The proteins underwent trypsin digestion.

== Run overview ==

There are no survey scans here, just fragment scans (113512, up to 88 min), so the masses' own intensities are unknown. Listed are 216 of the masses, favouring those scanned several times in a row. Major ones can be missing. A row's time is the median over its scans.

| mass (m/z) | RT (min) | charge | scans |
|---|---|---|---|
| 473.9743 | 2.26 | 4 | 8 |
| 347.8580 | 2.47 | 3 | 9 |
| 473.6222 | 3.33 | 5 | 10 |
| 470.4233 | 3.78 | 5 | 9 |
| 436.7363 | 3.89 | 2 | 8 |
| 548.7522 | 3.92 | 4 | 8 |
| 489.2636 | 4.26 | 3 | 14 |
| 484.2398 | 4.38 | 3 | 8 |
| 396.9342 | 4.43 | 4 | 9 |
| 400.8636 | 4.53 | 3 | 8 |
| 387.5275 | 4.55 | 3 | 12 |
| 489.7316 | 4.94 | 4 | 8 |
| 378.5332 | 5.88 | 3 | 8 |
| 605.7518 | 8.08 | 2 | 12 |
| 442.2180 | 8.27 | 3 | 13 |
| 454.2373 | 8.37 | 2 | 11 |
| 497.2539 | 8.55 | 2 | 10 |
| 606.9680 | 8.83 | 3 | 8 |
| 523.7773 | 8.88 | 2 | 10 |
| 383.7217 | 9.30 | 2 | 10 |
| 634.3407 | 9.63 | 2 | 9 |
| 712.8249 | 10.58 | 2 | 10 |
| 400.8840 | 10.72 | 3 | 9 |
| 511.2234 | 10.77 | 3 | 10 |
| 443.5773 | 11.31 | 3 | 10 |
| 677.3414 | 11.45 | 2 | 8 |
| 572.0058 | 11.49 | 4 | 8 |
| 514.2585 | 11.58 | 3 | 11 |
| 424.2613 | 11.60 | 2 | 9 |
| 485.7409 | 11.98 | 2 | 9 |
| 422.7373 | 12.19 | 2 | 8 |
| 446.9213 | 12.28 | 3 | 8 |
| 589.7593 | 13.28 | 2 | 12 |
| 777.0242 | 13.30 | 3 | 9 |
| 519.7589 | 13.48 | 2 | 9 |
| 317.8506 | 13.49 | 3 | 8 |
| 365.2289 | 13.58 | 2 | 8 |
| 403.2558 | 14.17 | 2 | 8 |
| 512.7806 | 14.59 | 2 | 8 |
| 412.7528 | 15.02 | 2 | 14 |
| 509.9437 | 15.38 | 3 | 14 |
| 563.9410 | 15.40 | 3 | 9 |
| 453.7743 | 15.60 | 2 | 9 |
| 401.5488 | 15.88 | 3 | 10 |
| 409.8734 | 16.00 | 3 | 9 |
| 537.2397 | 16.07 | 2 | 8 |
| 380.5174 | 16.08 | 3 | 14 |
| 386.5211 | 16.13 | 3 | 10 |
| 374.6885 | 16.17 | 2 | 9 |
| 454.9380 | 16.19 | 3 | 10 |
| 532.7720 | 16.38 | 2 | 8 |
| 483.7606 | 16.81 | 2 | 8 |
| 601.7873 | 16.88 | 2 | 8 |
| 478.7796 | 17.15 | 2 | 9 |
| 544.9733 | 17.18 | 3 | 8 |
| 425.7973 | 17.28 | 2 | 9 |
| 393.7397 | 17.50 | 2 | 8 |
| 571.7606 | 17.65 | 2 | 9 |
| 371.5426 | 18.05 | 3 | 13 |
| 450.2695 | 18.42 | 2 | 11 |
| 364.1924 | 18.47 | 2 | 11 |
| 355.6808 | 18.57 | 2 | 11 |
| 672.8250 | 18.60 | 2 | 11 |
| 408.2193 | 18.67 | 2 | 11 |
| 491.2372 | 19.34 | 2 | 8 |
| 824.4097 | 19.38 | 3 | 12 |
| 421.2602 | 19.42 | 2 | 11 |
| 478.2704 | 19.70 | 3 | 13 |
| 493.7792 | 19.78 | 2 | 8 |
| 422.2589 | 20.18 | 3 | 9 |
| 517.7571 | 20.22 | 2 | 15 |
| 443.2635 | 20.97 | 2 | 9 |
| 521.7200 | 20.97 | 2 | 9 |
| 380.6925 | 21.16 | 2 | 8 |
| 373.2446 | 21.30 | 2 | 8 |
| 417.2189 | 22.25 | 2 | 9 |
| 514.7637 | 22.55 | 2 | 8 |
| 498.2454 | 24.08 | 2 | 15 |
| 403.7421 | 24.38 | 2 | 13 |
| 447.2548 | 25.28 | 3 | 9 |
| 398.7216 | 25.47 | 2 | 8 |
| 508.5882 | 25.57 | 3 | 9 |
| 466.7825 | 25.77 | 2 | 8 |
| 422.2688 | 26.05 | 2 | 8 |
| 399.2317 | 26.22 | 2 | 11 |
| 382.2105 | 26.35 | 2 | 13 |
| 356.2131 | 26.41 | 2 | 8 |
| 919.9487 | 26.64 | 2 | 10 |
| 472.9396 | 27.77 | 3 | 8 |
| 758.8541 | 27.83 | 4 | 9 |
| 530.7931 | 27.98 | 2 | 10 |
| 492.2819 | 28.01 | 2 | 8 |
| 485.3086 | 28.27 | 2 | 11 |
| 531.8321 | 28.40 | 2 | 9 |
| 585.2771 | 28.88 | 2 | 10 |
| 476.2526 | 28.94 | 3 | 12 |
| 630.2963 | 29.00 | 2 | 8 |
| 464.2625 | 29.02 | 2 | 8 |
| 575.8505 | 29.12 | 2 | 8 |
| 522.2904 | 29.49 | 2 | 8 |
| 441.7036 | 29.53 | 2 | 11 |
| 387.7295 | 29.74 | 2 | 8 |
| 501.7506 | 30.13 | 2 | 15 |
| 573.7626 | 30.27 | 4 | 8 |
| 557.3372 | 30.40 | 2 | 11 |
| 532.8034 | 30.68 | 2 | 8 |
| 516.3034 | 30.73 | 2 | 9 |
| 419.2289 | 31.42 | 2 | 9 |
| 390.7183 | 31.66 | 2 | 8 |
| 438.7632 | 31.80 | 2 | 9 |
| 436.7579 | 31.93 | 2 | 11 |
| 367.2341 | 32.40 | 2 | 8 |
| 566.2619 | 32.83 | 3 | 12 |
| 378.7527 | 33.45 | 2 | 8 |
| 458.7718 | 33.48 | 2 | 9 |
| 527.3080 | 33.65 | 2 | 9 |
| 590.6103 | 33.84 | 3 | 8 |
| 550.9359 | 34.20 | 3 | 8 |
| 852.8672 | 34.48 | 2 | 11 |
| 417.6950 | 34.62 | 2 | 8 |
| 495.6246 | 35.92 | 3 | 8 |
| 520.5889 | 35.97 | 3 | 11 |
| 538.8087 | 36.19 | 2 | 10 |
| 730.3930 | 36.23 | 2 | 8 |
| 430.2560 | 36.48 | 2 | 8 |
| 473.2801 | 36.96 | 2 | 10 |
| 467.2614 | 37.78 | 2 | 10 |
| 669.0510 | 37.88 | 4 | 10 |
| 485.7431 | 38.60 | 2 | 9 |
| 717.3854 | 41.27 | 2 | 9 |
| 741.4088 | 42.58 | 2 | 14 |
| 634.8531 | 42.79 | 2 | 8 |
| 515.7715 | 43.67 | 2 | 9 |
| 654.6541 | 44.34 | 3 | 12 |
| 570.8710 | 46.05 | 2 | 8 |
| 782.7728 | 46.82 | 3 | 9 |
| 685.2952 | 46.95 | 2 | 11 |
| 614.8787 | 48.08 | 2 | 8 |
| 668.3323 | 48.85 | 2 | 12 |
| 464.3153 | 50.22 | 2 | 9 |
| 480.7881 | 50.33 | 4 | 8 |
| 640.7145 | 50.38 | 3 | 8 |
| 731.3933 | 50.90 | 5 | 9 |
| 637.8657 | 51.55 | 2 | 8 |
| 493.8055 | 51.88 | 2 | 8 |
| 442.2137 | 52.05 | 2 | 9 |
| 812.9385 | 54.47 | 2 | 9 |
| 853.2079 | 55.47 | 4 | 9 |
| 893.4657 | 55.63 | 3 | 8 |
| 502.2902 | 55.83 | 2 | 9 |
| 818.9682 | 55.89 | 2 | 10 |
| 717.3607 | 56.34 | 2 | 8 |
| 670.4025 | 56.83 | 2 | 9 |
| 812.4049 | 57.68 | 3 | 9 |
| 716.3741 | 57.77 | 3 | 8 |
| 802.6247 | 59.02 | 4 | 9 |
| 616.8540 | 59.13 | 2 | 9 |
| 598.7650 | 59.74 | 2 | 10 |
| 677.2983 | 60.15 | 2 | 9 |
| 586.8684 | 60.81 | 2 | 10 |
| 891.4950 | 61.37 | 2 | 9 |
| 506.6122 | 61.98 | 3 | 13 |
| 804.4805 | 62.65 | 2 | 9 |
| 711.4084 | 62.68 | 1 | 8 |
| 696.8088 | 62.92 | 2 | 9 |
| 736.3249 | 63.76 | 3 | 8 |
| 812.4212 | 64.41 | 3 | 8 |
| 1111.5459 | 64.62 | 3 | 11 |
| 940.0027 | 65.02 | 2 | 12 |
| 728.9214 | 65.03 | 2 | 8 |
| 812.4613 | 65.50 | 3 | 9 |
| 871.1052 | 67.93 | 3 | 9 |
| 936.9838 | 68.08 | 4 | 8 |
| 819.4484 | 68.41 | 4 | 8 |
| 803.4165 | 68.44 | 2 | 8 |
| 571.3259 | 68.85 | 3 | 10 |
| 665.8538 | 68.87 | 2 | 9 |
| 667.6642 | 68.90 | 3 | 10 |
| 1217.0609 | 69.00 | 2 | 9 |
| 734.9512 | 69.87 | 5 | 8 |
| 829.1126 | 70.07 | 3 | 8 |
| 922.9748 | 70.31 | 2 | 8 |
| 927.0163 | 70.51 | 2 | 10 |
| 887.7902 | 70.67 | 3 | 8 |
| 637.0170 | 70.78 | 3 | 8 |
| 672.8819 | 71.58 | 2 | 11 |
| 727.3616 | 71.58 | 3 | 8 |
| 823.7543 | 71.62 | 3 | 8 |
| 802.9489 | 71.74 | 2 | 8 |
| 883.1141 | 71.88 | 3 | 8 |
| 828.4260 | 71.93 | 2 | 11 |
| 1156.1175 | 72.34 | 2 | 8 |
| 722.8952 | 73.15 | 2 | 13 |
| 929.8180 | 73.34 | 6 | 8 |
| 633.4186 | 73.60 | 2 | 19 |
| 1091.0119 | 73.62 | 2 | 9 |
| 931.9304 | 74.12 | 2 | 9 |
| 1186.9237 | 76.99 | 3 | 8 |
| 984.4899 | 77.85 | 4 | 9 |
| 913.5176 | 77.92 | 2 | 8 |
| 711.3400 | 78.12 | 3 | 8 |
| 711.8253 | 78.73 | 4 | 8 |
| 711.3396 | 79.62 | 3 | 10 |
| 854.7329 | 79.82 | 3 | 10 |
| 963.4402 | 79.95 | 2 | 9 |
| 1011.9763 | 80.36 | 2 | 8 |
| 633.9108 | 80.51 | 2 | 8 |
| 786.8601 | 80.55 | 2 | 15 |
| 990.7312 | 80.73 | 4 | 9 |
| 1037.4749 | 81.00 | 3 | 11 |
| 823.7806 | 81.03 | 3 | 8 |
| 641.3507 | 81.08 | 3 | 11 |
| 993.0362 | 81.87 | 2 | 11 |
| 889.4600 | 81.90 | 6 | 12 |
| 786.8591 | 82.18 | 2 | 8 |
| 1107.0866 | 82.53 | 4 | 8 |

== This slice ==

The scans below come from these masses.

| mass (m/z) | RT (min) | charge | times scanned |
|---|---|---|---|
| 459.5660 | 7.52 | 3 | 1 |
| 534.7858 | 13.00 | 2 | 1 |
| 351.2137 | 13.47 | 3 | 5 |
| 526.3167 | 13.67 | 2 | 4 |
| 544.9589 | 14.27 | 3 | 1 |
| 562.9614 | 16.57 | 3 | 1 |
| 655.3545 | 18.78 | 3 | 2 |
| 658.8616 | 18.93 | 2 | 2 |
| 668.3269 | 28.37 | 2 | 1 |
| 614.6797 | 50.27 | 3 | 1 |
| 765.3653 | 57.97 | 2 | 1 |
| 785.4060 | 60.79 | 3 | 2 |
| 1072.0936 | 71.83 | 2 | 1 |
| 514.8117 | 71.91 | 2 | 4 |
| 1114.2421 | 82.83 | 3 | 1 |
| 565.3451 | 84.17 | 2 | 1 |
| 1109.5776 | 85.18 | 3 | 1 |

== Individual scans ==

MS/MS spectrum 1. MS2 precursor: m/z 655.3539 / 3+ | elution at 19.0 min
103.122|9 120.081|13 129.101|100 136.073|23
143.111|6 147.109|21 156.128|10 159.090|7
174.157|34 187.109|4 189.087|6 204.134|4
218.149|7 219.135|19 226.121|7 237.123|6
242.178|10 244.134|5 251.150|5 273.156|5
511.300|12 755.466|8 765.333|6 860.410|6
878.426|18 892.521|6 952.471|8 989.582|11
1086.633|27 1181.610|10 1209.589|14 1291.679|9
Peak assignments:
218.149 y2 +AK
755.466 y7
892.521 y8 +H
989.582 y9 +P
1086.633 y10 +P
765.333 b6
878.426 b7 +L
1209.589 b10 +PPH
129.101 y1-H2O
860.410 b7-H2O
237.123 a2
136.073 imm Y
Best hit: YTNKEELPPHVPVEIAK (confidence 0.90)

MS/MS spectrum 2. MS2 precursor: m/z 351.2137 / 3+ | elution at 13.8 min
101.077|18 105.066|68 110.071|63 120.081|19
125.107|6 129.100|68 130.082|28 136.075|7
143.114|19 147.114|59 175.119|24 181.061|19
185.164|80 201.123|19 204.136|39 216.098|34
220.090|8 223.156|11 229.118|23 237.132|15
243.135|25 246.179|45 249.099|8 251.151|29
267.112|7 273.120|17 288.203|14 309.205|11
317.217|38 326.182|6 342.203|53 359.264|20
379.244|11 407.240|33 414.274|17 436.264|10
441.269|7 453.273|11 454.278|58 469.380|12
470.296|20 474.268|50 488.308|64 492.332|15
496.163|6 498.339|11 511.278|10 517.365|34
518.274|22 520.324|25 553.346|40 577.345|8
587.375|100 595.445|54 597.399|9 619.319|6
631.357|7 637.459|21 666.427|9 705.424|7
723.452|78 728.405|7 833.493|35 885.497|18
Peak assignments:
147.114 y1 +K
204.136 y2 +G
317.217 y3 +L
454.278 y4 +H
553.346 y5 +V
666.427 y6 +L
723.452 y7 +G
201.123 b2 +LS
453.273 b9^2+
436.264 y4-H2O
273.120 internal-SQG
407.240 internal-GLVH
110.071 imm H
Best hit: LSQGLVHLGK (confidence 0.99)

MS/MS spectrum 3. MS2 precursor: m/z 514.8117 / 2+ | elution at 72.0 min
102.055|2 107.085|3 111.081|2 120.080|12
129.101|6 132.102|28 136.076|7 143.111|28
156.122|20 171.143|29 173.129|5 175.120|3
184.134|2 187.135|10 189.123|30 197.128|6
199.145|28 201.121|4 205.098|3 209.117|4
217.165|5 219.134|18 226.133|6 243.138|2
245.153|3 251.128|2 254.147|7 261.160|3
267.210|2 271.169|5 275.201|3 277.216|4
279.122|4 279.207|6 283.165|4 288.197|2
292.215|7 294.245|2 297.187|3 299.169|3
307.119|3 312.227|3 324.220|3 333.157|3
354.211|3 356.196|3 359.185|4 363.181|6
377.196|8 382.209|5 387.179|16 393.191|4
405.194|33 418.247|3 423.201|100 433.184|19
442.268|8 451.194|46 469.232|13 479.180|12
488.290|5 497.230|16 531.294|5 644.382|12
Peak assignments:
132.102 y1 +L
189.123 y2 +G
288.197 y3 +V
442.268 y5 +GP
199.145 b2 +VV
312.227 b3 +I
644.382 b7
120.080 imm F
Best hit: VVIFGAGPVGL (confidence 0.99)

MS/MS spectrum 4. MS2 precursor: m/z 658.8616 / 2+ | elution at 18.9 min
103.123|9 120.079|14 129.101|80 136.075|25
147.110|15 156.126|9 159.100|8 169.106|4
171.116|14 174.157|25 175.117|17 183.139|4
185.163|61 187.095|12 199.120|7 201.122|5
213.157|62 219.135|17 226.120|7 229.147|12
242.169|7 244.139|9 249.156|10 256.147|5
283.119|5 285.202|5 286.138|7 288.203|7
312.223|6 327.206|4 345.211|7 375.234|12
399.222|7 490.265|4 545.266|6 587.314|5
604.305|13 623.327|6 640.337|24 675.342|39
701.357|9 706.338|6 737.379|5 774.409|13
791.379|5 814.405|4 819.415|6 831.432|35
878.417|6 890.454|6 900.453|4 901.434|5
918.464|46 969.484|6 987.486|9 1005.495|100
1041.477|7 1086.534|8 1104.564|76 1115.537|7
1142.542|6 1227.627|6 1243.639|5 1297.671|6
Peak assignments:
175.117 y1 +R
288.203 y2 +L
375.234 y3 +S
490.265 y4 +D
604.305 y5 +N
675.342 y6 +A
774.409 y7 +V
831.432 y8 +G
918.464 y9 +S
1005.495 y10 +S
1104.564 y11 +V
213.157 b2 +LV
814.405 y8-NH3
900.453 y9-H2O
901.434 y9-NH3
987.486 y10-H2O
185.163 a2
201.122 internal-SL
Best hit: LVVSSGVANDSLR (confidence 0.99)

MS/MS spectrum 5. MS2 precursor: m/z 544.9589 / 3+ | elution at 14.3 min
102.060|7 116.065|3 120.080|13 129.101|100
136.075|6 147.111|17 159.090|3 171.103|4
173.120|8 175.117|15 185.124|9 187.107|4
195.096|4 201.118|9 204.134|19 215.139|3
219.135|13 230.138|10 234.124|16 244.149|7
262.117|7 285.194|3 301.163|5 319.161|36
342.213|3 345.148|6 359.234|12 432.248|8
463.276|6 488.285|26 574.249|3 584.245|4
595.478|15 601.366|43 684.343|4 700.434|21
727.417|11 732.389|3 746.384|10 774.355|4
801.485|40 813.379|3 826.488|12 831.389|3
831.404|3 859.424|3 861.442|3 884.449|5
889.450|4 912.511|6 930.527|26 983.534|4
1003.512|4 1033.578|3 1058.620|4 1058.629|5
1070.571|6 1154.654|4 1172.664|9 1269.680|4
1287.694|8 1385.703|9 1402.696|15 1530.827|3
Peak assignments: -
Best hit: unidentified

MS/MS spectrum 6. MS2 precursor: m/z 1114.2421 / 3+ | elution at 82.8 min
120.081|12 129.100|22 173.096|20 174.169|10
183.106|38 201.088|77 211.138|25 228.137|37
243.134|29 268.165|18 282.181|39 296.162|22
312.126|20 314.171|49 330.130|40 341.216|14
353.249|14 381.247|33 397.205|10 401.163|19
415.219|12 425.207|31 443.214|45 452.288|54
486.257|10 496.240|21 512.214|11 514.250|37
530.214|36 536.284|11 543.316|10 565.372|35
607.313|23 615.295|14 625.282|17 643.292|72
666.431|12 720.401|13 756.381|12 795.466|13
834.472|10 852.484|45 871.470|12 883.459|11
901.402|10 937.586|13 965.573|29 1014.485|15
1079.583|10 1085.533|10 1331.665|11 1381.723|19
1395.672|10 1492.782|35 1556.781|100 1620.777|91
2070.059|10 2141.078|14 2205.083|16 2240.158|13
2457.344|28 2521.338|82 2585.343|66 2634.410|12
Peak assignments:
536.284 y4
607.313 y5 +A
720.401 y6 +I
883.459 y7 +Y
1395.672 y11
1620.777 y13 +PQ
2205.083 y19
2585.343 y23
201.088 b2 +EA
314.171 b3 +I
443.214 b4 +E
514.250 b5 +A
643.292 b6 +E
756.381 b7 +I
543.316 y5-CH4SO
1079.583 y9-CH4SO
1331.665 y11-CH4SO
1556.781 y13-CH4SO
2070.059 y18-CH4SO
2240.158 y20-CH4SO
2521.338 y23-CH4SO
2634.410 y24-CH4SO
296.162 b3-H2O
425.207 b4-H2O
496.240 b5-H2O
625.282 b6-H2O
415.219 a4
486.257 a5
268.165 internal-GIP
282.181 internal-PLA
330.130 internal-EAE
381.247 internal-PLAV
452.288 internal-PLAVA
565.372 internal-PLAVAI
Best hit: EAIEAEIPLAVAITEGIPQHDM[Oxidation]LYIAEM[Oxidation]LK (confidence 0.90)

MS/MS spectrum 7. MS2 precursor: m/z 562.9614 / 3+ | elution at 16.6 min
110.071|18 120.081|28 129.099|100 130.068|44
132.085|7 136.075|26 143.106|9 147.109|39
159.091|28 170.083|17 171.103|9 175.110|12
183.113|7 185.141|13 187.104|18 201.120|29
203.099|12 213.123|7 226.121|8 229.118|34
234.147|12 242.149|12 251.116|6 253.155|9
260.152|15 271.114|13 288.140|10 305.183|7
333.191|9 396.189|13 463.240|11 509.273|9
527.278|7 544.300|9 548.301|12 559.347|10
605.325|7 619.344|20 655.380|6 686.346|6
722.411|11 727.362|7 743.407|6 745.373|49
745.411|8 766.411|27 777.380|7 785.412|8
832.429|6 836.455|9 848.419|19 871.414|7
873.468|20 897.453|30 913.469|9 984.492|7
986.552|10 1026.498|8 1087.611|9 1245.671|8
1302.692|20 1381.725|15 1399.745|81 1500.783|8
Peak assignments:
234.147 y2 +SK
305.183 y3 +A
745.373 y7
873.468 y8 +K
986.552 y9 +I
1087.611 y10 +T
544.300 y10^2+
1245.671 y12 +SA
1302.692 y13 +G
1399.745 y14 +P
1500.783 y15 +T
1381.725 y14-H2O
463.240 b9-NH3^2+
159.091 imm W
Best hit: WTPGSATIKPDVEASK (confidence 0.99)

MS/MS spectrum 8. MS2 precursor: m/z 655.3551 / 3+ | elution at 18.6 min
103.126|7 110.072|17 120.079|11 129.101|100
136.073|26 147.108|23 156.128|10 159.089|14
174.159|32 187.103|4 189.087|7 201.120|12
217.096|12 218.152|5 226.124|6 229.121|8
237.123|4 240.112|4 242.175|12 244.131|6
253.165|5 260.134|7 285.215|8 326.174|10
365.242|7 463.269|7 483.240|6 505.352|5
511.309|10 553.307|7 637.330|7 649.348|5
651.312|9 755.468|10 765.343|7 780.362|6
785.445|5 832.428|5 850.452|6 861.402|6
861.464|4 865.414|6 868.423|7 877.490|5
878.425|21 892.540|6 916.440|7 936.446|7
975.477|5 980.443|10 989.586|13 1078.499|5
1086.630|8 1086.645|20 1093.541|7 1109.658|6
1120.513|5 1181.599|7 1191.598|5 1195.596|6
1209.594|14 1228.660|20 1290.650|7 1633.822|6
The same precursor as scan 1 and at about the same time. Recurring here: scan 1's b6, b7, b10, y2, y7, y8, y9 and y10.
Peak assignments:
218.152 y2 +AK
755.468 y7
892.540 y8 +H
989.586 y9 +P
1086.630 y10 +P
765.343 b6
878.425 b7 +L
975.477 b8 +P
1209.594 b10 +PH
1633.822 b14
201.120 y2-NH3
861.402 b7-NH3
1191.598 b10-H2O
1290.650 b11-H2O
237.123 a2
1181.599 a10
649.348 prec-H2O^3+
326.174 internal-PVE
110.072 imm H
136.073 imm Y
Best hit: YTNKEELPPHVPVEIAK (confidence 0.90)

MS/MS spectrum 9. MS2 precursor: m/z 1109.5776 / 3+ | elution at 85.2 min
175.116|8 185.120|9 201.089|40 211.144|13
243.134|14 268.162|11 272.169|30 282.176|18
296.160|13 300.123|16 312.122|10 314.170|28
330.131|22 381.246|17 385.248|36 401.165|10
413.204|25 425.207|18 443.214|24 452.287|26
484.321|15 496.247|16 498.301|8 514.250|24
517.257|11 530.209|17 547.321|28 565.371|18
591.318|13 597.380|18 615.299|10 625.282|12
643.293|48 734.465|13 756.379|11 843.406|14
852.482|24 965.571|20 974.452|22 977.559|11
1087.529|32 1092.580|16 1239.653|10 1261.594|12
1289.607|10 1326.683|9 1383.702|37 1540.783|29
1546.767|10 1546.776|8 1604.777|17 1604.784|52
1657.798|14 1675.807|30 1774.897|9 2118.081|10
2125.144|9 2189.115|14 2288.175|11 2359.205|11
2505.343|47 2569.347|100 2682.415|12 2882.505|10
Peak assignments:
591.318 y5
296.160 y5^2+
1604.784 y13
1774.897 y15 +GI
2118.081 y18 +ITE
2189.115 y19 +A
2288.175 y20 +V
2359.205 y21 +A
2569.347 y23 +PL
2682.415 y24 +I
2882.505 y26 +AE
201.089 b2 +EA
314.170 b3 +I
443.214 b4 +E
514.250 b5 +A
643.293 b6 +E
756.379 b7 +I
1540.783 y13-CH4SO
2505.343 y23-CH4SO
425.207 b4-H2O
496.247 b5-H2O
625.282 b6-H2O
615.299 a6
312.122 internal-EAE-H2O
330.131 internal-EAE
385.248 internal-VAIT
452.287 internal-PLAVA
565.371 internal-PLAVAI
Best hit: EAIEAEIPLAVAITEGIPQHDM[Oxidation]LYIAEMLK via the M+2 peak (confidence 0.65); else EAIEAEIPLAVAITEGIPQHDMLYIAEM[Oxidation]LK via the M+2 peak (confidence 0.20); else EAIEAEIPLAVAITEGIP[Oxidation]QHDMLYIAEMLK via the M+2 peak (confidence 0.05)
Localization is not certain.

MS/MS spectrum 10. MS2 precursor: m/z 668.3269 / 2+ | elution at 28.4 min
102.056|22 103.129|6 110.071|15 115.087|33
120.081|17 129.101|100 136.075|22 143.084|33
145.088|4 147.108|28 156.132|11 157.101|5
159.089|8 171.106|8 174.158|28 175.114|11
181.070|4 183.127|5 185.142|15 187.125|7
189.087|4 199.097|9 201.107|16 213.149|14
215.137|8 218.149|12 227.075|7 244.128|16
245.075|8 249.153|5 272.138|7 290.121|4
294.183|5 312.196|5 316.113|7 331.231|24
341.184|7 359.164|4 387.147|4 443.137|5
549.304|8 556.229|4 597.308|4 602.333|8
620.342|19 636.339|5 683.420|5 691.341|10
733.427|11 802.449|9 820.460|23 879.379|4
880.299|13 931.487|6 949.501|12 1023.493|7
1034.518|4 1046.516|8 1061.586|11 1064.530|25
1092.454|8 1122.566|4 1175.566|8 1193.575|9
Peak assignments:
218.149 y2 +AK
331.231 y3 +L
549.304 y4 +W[Dioxidation]
620.342 y5 +A
733.427 y6 +L
820.460 y7 +S
949.501 y8 +E
1064.530 y9 +D
1193.575 y10 +E
143.084 b2 +AA
387.147 b4 +ED
129.101 y1-H2O
802.449 y7-H2O
931.487 y8-H2O
1046.516 y9-H2O
1175.566 y10-H2O
115.087 a2
244.128 a3
316.113 internal-AED
102.056 imm E
159.089 imm W
Best hit: AAEDESLAW[Dioxidation]LAK (confidence 0.90)

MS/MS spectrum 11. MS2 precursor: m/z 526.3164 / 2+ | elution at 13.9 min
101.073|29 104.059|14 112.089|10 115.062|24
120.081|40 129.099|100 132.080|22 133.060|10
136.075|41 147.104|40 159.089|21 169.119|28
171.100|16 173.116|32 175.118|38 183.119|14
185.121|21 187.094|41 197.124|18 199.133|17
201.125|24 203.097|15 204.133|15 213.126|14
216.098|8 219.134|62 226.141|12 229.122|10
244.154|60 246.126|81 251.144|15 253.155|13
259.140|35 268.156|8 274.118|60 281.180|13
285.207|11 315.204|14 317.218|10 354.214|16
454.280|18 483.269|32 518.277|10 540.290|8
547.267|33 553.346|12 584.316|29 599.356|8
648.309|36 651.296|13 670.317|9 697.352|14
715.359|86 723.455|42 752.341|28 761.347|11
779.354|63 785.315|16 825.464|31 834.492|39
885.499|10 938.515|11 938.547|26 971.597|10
The same neutral mass as scan 2, in a different charge state and at about the same time. The peaks in common include that scan's b2, y2, y3, y4, y5 and y7.
Peak assignments:
204.133 y2 +GK
317.218 y3 +L
454.280 y4 +H
553.346 y5 +V
723.455 y7 +GL
938.547 y9 +SQ
201.125 b2 +LS
834.492 y8-NH3
101.073 imm Q
Best hit: LSQGLVHLGK (confidence 0.90)

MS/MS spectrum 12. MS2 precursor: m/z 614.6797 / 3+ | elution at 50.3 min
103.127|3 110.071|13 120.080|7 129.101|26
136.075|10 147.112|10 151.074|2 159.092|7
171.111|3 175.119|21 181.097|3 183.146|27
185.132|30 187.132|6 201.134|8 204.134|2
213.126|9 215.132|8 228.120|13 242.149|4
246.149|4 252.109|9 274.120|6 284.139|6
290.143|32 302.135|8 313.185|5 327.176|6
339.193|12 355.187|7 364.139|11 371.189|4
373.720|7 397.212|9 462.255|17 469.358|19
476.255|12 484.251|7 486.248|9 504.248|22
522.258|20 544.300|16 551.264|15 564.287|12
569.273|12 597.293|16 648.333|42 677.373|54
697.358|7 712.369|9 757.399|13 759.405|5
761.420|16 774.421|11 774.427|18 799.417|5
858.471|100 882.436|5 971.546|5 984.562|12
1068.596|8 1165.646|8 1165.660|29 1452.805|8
Peak assignments:
147.112 y1 +K
462.255 y4 +SLD
648.333 y5 +W
761.420 y6 +I
858.471 y7 +P
971.546 y8 +L
1068.596 y9 +P
1165.660 y10 +P
185.132 b2 +LA
677.373 b6
339.193 b6^2+
774.427 b7 +P
984.562 b9 +PL
129.101 y1-H2O
757.399 b7-NH3
242.149 internal-LQ
252.109 internal-HN
274.120 internal-WS
313.185 internal-ALQ
712.369 internal-PIWSLD
110.071 imm H
159.092 imm W
Best hit: LALQHNPPLPIWSLDK (confidence 0.99)

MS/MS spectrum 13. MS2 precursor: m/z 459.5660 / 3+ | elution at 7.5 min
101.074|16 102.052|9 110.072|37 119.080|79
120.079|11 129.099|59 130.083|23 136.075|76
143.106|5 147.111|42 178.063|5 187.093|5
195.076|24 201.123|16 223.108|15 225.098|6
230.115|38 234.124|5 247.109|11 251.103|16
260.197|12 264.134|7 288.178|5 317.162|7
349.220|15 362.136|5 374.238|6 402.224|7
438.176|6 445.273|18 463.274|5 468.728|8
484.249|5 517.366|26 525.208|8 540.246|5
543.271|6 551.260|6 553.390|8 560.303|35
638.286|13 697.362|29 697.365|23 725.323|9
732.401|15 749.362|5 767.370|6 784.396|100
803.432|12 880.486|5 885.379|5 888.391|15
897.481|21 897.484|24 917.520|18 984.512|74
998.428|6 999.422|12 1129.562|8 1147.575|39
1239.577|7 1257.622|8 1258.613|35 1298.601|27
Peak assignments:
147.111 y1 +K
260.197 y2 +L
374.238 y3 +N
445.273 y4 +A
560.303 y5 +D
697.362 y6 +H
784.396 y7 +S
897.481 y8 +L
984.512 y9 +S
1147.575 y10 +Y
230.115 b2 +TQ
543.271 y5-NH3
767.370 y7-NH3
484.249 y9-NH3^2+
1129.562 y10-H2O
1257.622 y11-H2O
1258.613 y11-NH3
201.123 internal-SL
223.108 internal-YS-CO
225.098 internal-SH
251.103 internal-YS
438.176 internal-HDAN
110.072 imm H
136.075 imm Y
Best hit: TQYSLSHDANLK (confidence 0.99)

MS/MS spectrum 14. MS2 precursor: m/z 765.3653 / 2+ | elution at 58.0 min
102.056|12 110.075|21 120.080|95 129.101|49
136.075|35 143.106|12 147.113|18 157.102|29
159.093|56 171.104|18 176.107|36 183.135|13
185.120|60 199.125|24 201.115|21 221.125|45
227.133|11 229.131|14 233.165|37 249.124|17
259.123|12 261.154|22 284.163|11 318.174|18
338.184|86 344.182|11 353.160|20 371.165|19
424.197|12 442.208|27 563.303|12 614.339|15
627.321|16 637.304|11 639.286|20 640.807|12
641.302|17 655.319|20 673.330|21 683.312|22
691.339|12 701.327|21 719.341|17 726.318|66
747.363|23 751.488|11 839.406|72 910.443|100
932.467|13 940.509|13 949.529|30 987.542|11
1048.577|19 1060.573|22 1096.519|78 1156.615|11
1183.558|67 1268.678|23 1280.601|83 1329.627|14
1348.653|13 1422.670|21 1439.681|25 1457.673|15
Peak assignments:
338.184 y2 +YR
639.286 y4 +WD
726.318 y5 +S
839.406 y6 +L
910.443 y7 +A
1096.519 y8 +W
1183.558 y9 +S
1280.601 y10 +P
640.807 y10^2+
691.339 y11^2+ +T
249.124 b2 +FT
221.125 a2
442.208 internal-PSWA
120.080 imm F
136.075 imm Y
159.093 imm W
Best hit: FTPSWALSWDYR via the M+1 peak (confidence 0.99)

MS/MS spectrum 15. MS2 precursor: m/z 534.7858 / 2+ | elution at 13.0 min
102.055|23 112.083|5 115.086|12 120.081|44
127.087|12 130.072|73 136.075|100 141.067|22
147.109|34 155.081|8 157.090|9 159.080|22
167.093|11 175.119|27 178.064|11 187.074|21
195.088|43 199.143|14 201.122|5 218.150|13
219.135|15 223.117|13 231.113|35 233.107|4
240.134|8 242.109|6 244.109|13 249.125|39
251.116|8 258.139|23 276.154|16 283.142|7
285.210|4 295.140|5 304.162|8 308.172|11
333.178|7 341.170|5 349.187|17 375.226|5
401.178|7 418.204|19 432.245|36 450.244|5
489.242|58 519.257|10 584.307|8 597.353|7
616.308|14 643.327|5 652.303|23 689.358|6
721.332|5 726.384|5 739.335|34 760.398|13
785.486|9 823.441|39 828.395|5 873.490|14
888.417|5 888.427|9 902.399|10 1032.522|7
Peak assignments:
218.150 y2 +AK
333.178 y3 +D
519.257 y4 +W
689.358 y6 +AV
760.398 y7 +A
873.490 y8 +L
195.088 b2 +GH
308.172 b3 +L
450.244 b5 +AA
201.122 y2-NH3
167.093 a2
Best hit: GHLAAVWDAK via the M+1 peak (confidence 0.90)

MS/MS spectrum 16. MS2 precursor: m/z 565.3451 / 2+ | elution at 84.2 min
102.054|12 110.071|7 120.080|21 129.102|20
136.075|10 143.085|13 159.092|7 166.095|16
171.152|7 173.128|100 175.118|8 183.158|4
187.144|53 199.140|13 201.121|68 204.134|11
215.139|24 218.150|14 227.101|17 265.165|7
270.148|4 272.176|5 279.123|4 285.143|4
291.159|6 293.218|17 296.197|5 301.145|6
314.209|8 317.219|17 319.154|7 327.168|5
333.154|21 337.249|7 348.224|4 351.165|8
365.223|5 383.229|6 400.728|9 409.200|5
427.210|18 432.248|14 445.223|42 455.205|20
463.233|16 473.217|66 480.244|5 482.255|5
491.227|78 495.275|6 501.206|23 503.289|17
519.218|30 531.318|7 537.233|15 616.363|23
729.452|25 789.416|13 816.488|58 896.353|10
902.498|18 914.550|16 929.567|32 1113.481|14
Peak assignments:
204.134 y2 +GK
317.219 y3 +L
432.248 y4 +D
503.289 y5 +A
616.363 y6 +L
729.452 y7 +L
365.223 y7^2+
816.488 y8 +S
929.567 y9 +L
201.121 b2 +SL
314.209 b3 +L
129.102 y1-H2O
296.197 b3-H2O
383.229 b4-H2O
173.128 a2
Best hit: SLLSLLADLGK (confidence 0.99)

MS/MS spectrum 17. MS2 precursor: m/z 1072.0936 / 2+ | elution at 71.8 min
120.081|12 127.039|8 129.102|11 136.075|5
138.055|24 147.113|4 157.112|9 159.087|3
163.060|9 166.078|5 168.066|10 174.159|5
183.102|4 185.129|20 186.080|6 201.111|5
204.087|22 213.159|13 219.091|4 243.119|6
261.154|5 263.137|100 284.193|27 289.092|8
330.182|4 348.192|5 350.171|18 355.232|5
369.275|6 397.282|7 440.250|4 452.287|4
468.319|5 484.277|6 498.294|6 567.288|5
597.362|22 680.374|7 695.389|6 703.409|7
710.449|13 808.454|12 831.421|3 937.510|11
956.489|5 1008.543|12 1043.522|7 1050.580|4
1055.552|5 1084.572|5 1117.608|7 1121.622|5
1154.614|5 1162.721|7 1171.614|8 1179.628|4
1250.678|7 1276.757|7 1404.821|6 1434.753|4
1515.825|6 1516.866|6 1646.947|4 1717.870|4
Peak assignments:
263.137 y2 +PF
350.171 y3 +S
213.159 b2 +VL
284.193 b3 +A
397.282 b4 +I
468.319 b5 +A
597.362 b6 +E
710.449 b7 +I
1162.721 b11
1276.757 b12 +N
1404.821 b13 +Q
1646.947 b15 +IE
185.129 internal-LA
567.288 internal-PQVNQ
680.374 internal-PQVNQI
120.081 imm F
Best hit: VLAIAEIKPQVNQIEFSPF (confidence 0.99)

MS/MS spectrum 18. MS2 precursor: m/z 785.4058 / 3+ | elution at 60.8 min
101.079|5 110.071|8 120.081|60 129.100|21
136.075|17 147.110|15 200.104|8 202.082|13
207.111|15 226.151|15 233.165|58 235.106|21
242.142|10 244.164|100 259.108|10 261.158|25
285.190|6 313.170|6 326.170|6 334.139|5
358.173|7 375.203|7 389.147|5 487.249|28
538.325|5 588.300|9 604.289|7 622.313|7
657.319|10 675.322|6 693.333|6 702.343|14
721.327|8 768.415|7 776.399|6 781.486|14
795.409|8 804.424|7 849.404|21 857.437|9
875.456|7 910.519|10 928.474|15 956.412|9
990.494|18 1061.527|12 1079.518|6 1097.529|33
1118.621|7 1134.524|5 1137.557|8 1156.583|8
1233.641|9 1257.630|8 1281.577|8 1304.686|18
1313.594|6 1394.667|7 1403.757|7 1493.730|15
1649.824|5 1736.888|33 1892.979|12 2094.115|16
Peak assignments:
147.110 y1 +K
244.164 y2 +P
781.486 y7
910.519 y8 +E
1118.621 y10 +AH
1233.641 y11 +D
1304.686 y12 +A
1403.757 y13 +V
795.409 y15^2+ +DA
1736.888 y16 +F
1892.979 y18 +GV
990.494 y19^2+ +S
261.158 b2 +IF
375.203 b3 +N
358.173 b3-NH3
233.165 a2
202.082 internal-NS
326.170 internal-PID
334.139 internal-FDA
538.325 internal-PIDLV
110.071 imm H
120.081 imm F
Best hit: IFNSGVFDAVADAHEPIDLVPK (confidence 0.99)

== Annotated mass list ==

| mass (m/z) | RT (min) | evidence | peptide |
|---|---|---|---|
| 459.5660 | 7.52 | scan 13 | TQYSLSHDANLK |
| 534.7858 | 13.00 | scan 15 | GHLAAVWDAK via the M+1 peak |
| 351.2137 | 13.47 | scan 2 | LSQGLVHLGK |
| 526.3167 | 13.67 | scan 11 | LSQGLVHLGK |
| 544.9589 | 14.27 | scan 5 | not assigned |
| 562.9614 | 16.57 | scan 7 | WTPGSATIKPDVEASK |
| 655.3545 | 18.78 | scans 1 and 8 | YTNKEELPPHVPVEIAK |
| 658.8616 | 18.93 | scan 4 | LVVSSGVANDSLR |
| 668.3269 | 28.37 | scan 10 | AAEDESLAW[Dioxidation]LAK |
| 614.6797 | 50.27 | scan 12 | LALQHNPPLPIWSLDK |
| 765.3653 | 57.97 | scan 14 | FTPSWALSWDYR via the M+1 peak |
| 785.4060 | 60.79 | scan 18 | IFNSGVFDAVADAHEPIDLVPK |
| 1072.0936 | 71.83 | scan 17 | VLAIAEIKPQVNQIEFSPF |
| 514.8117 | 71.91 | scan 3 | VVIFGAGPVGL |
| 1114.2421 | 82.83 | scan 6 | EAIEAEIPLAVAITEGIPQHDM[Oxidation]LYIAEM[Oxidation]LK |
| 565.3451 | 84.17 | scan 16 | SLLSLLADLGK |
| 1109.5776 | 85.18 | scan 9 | EAIEAEIPLAVAITEGIPQHDM[Oxidation]LYIAEMLK via the M+2 peak (site uncertain) |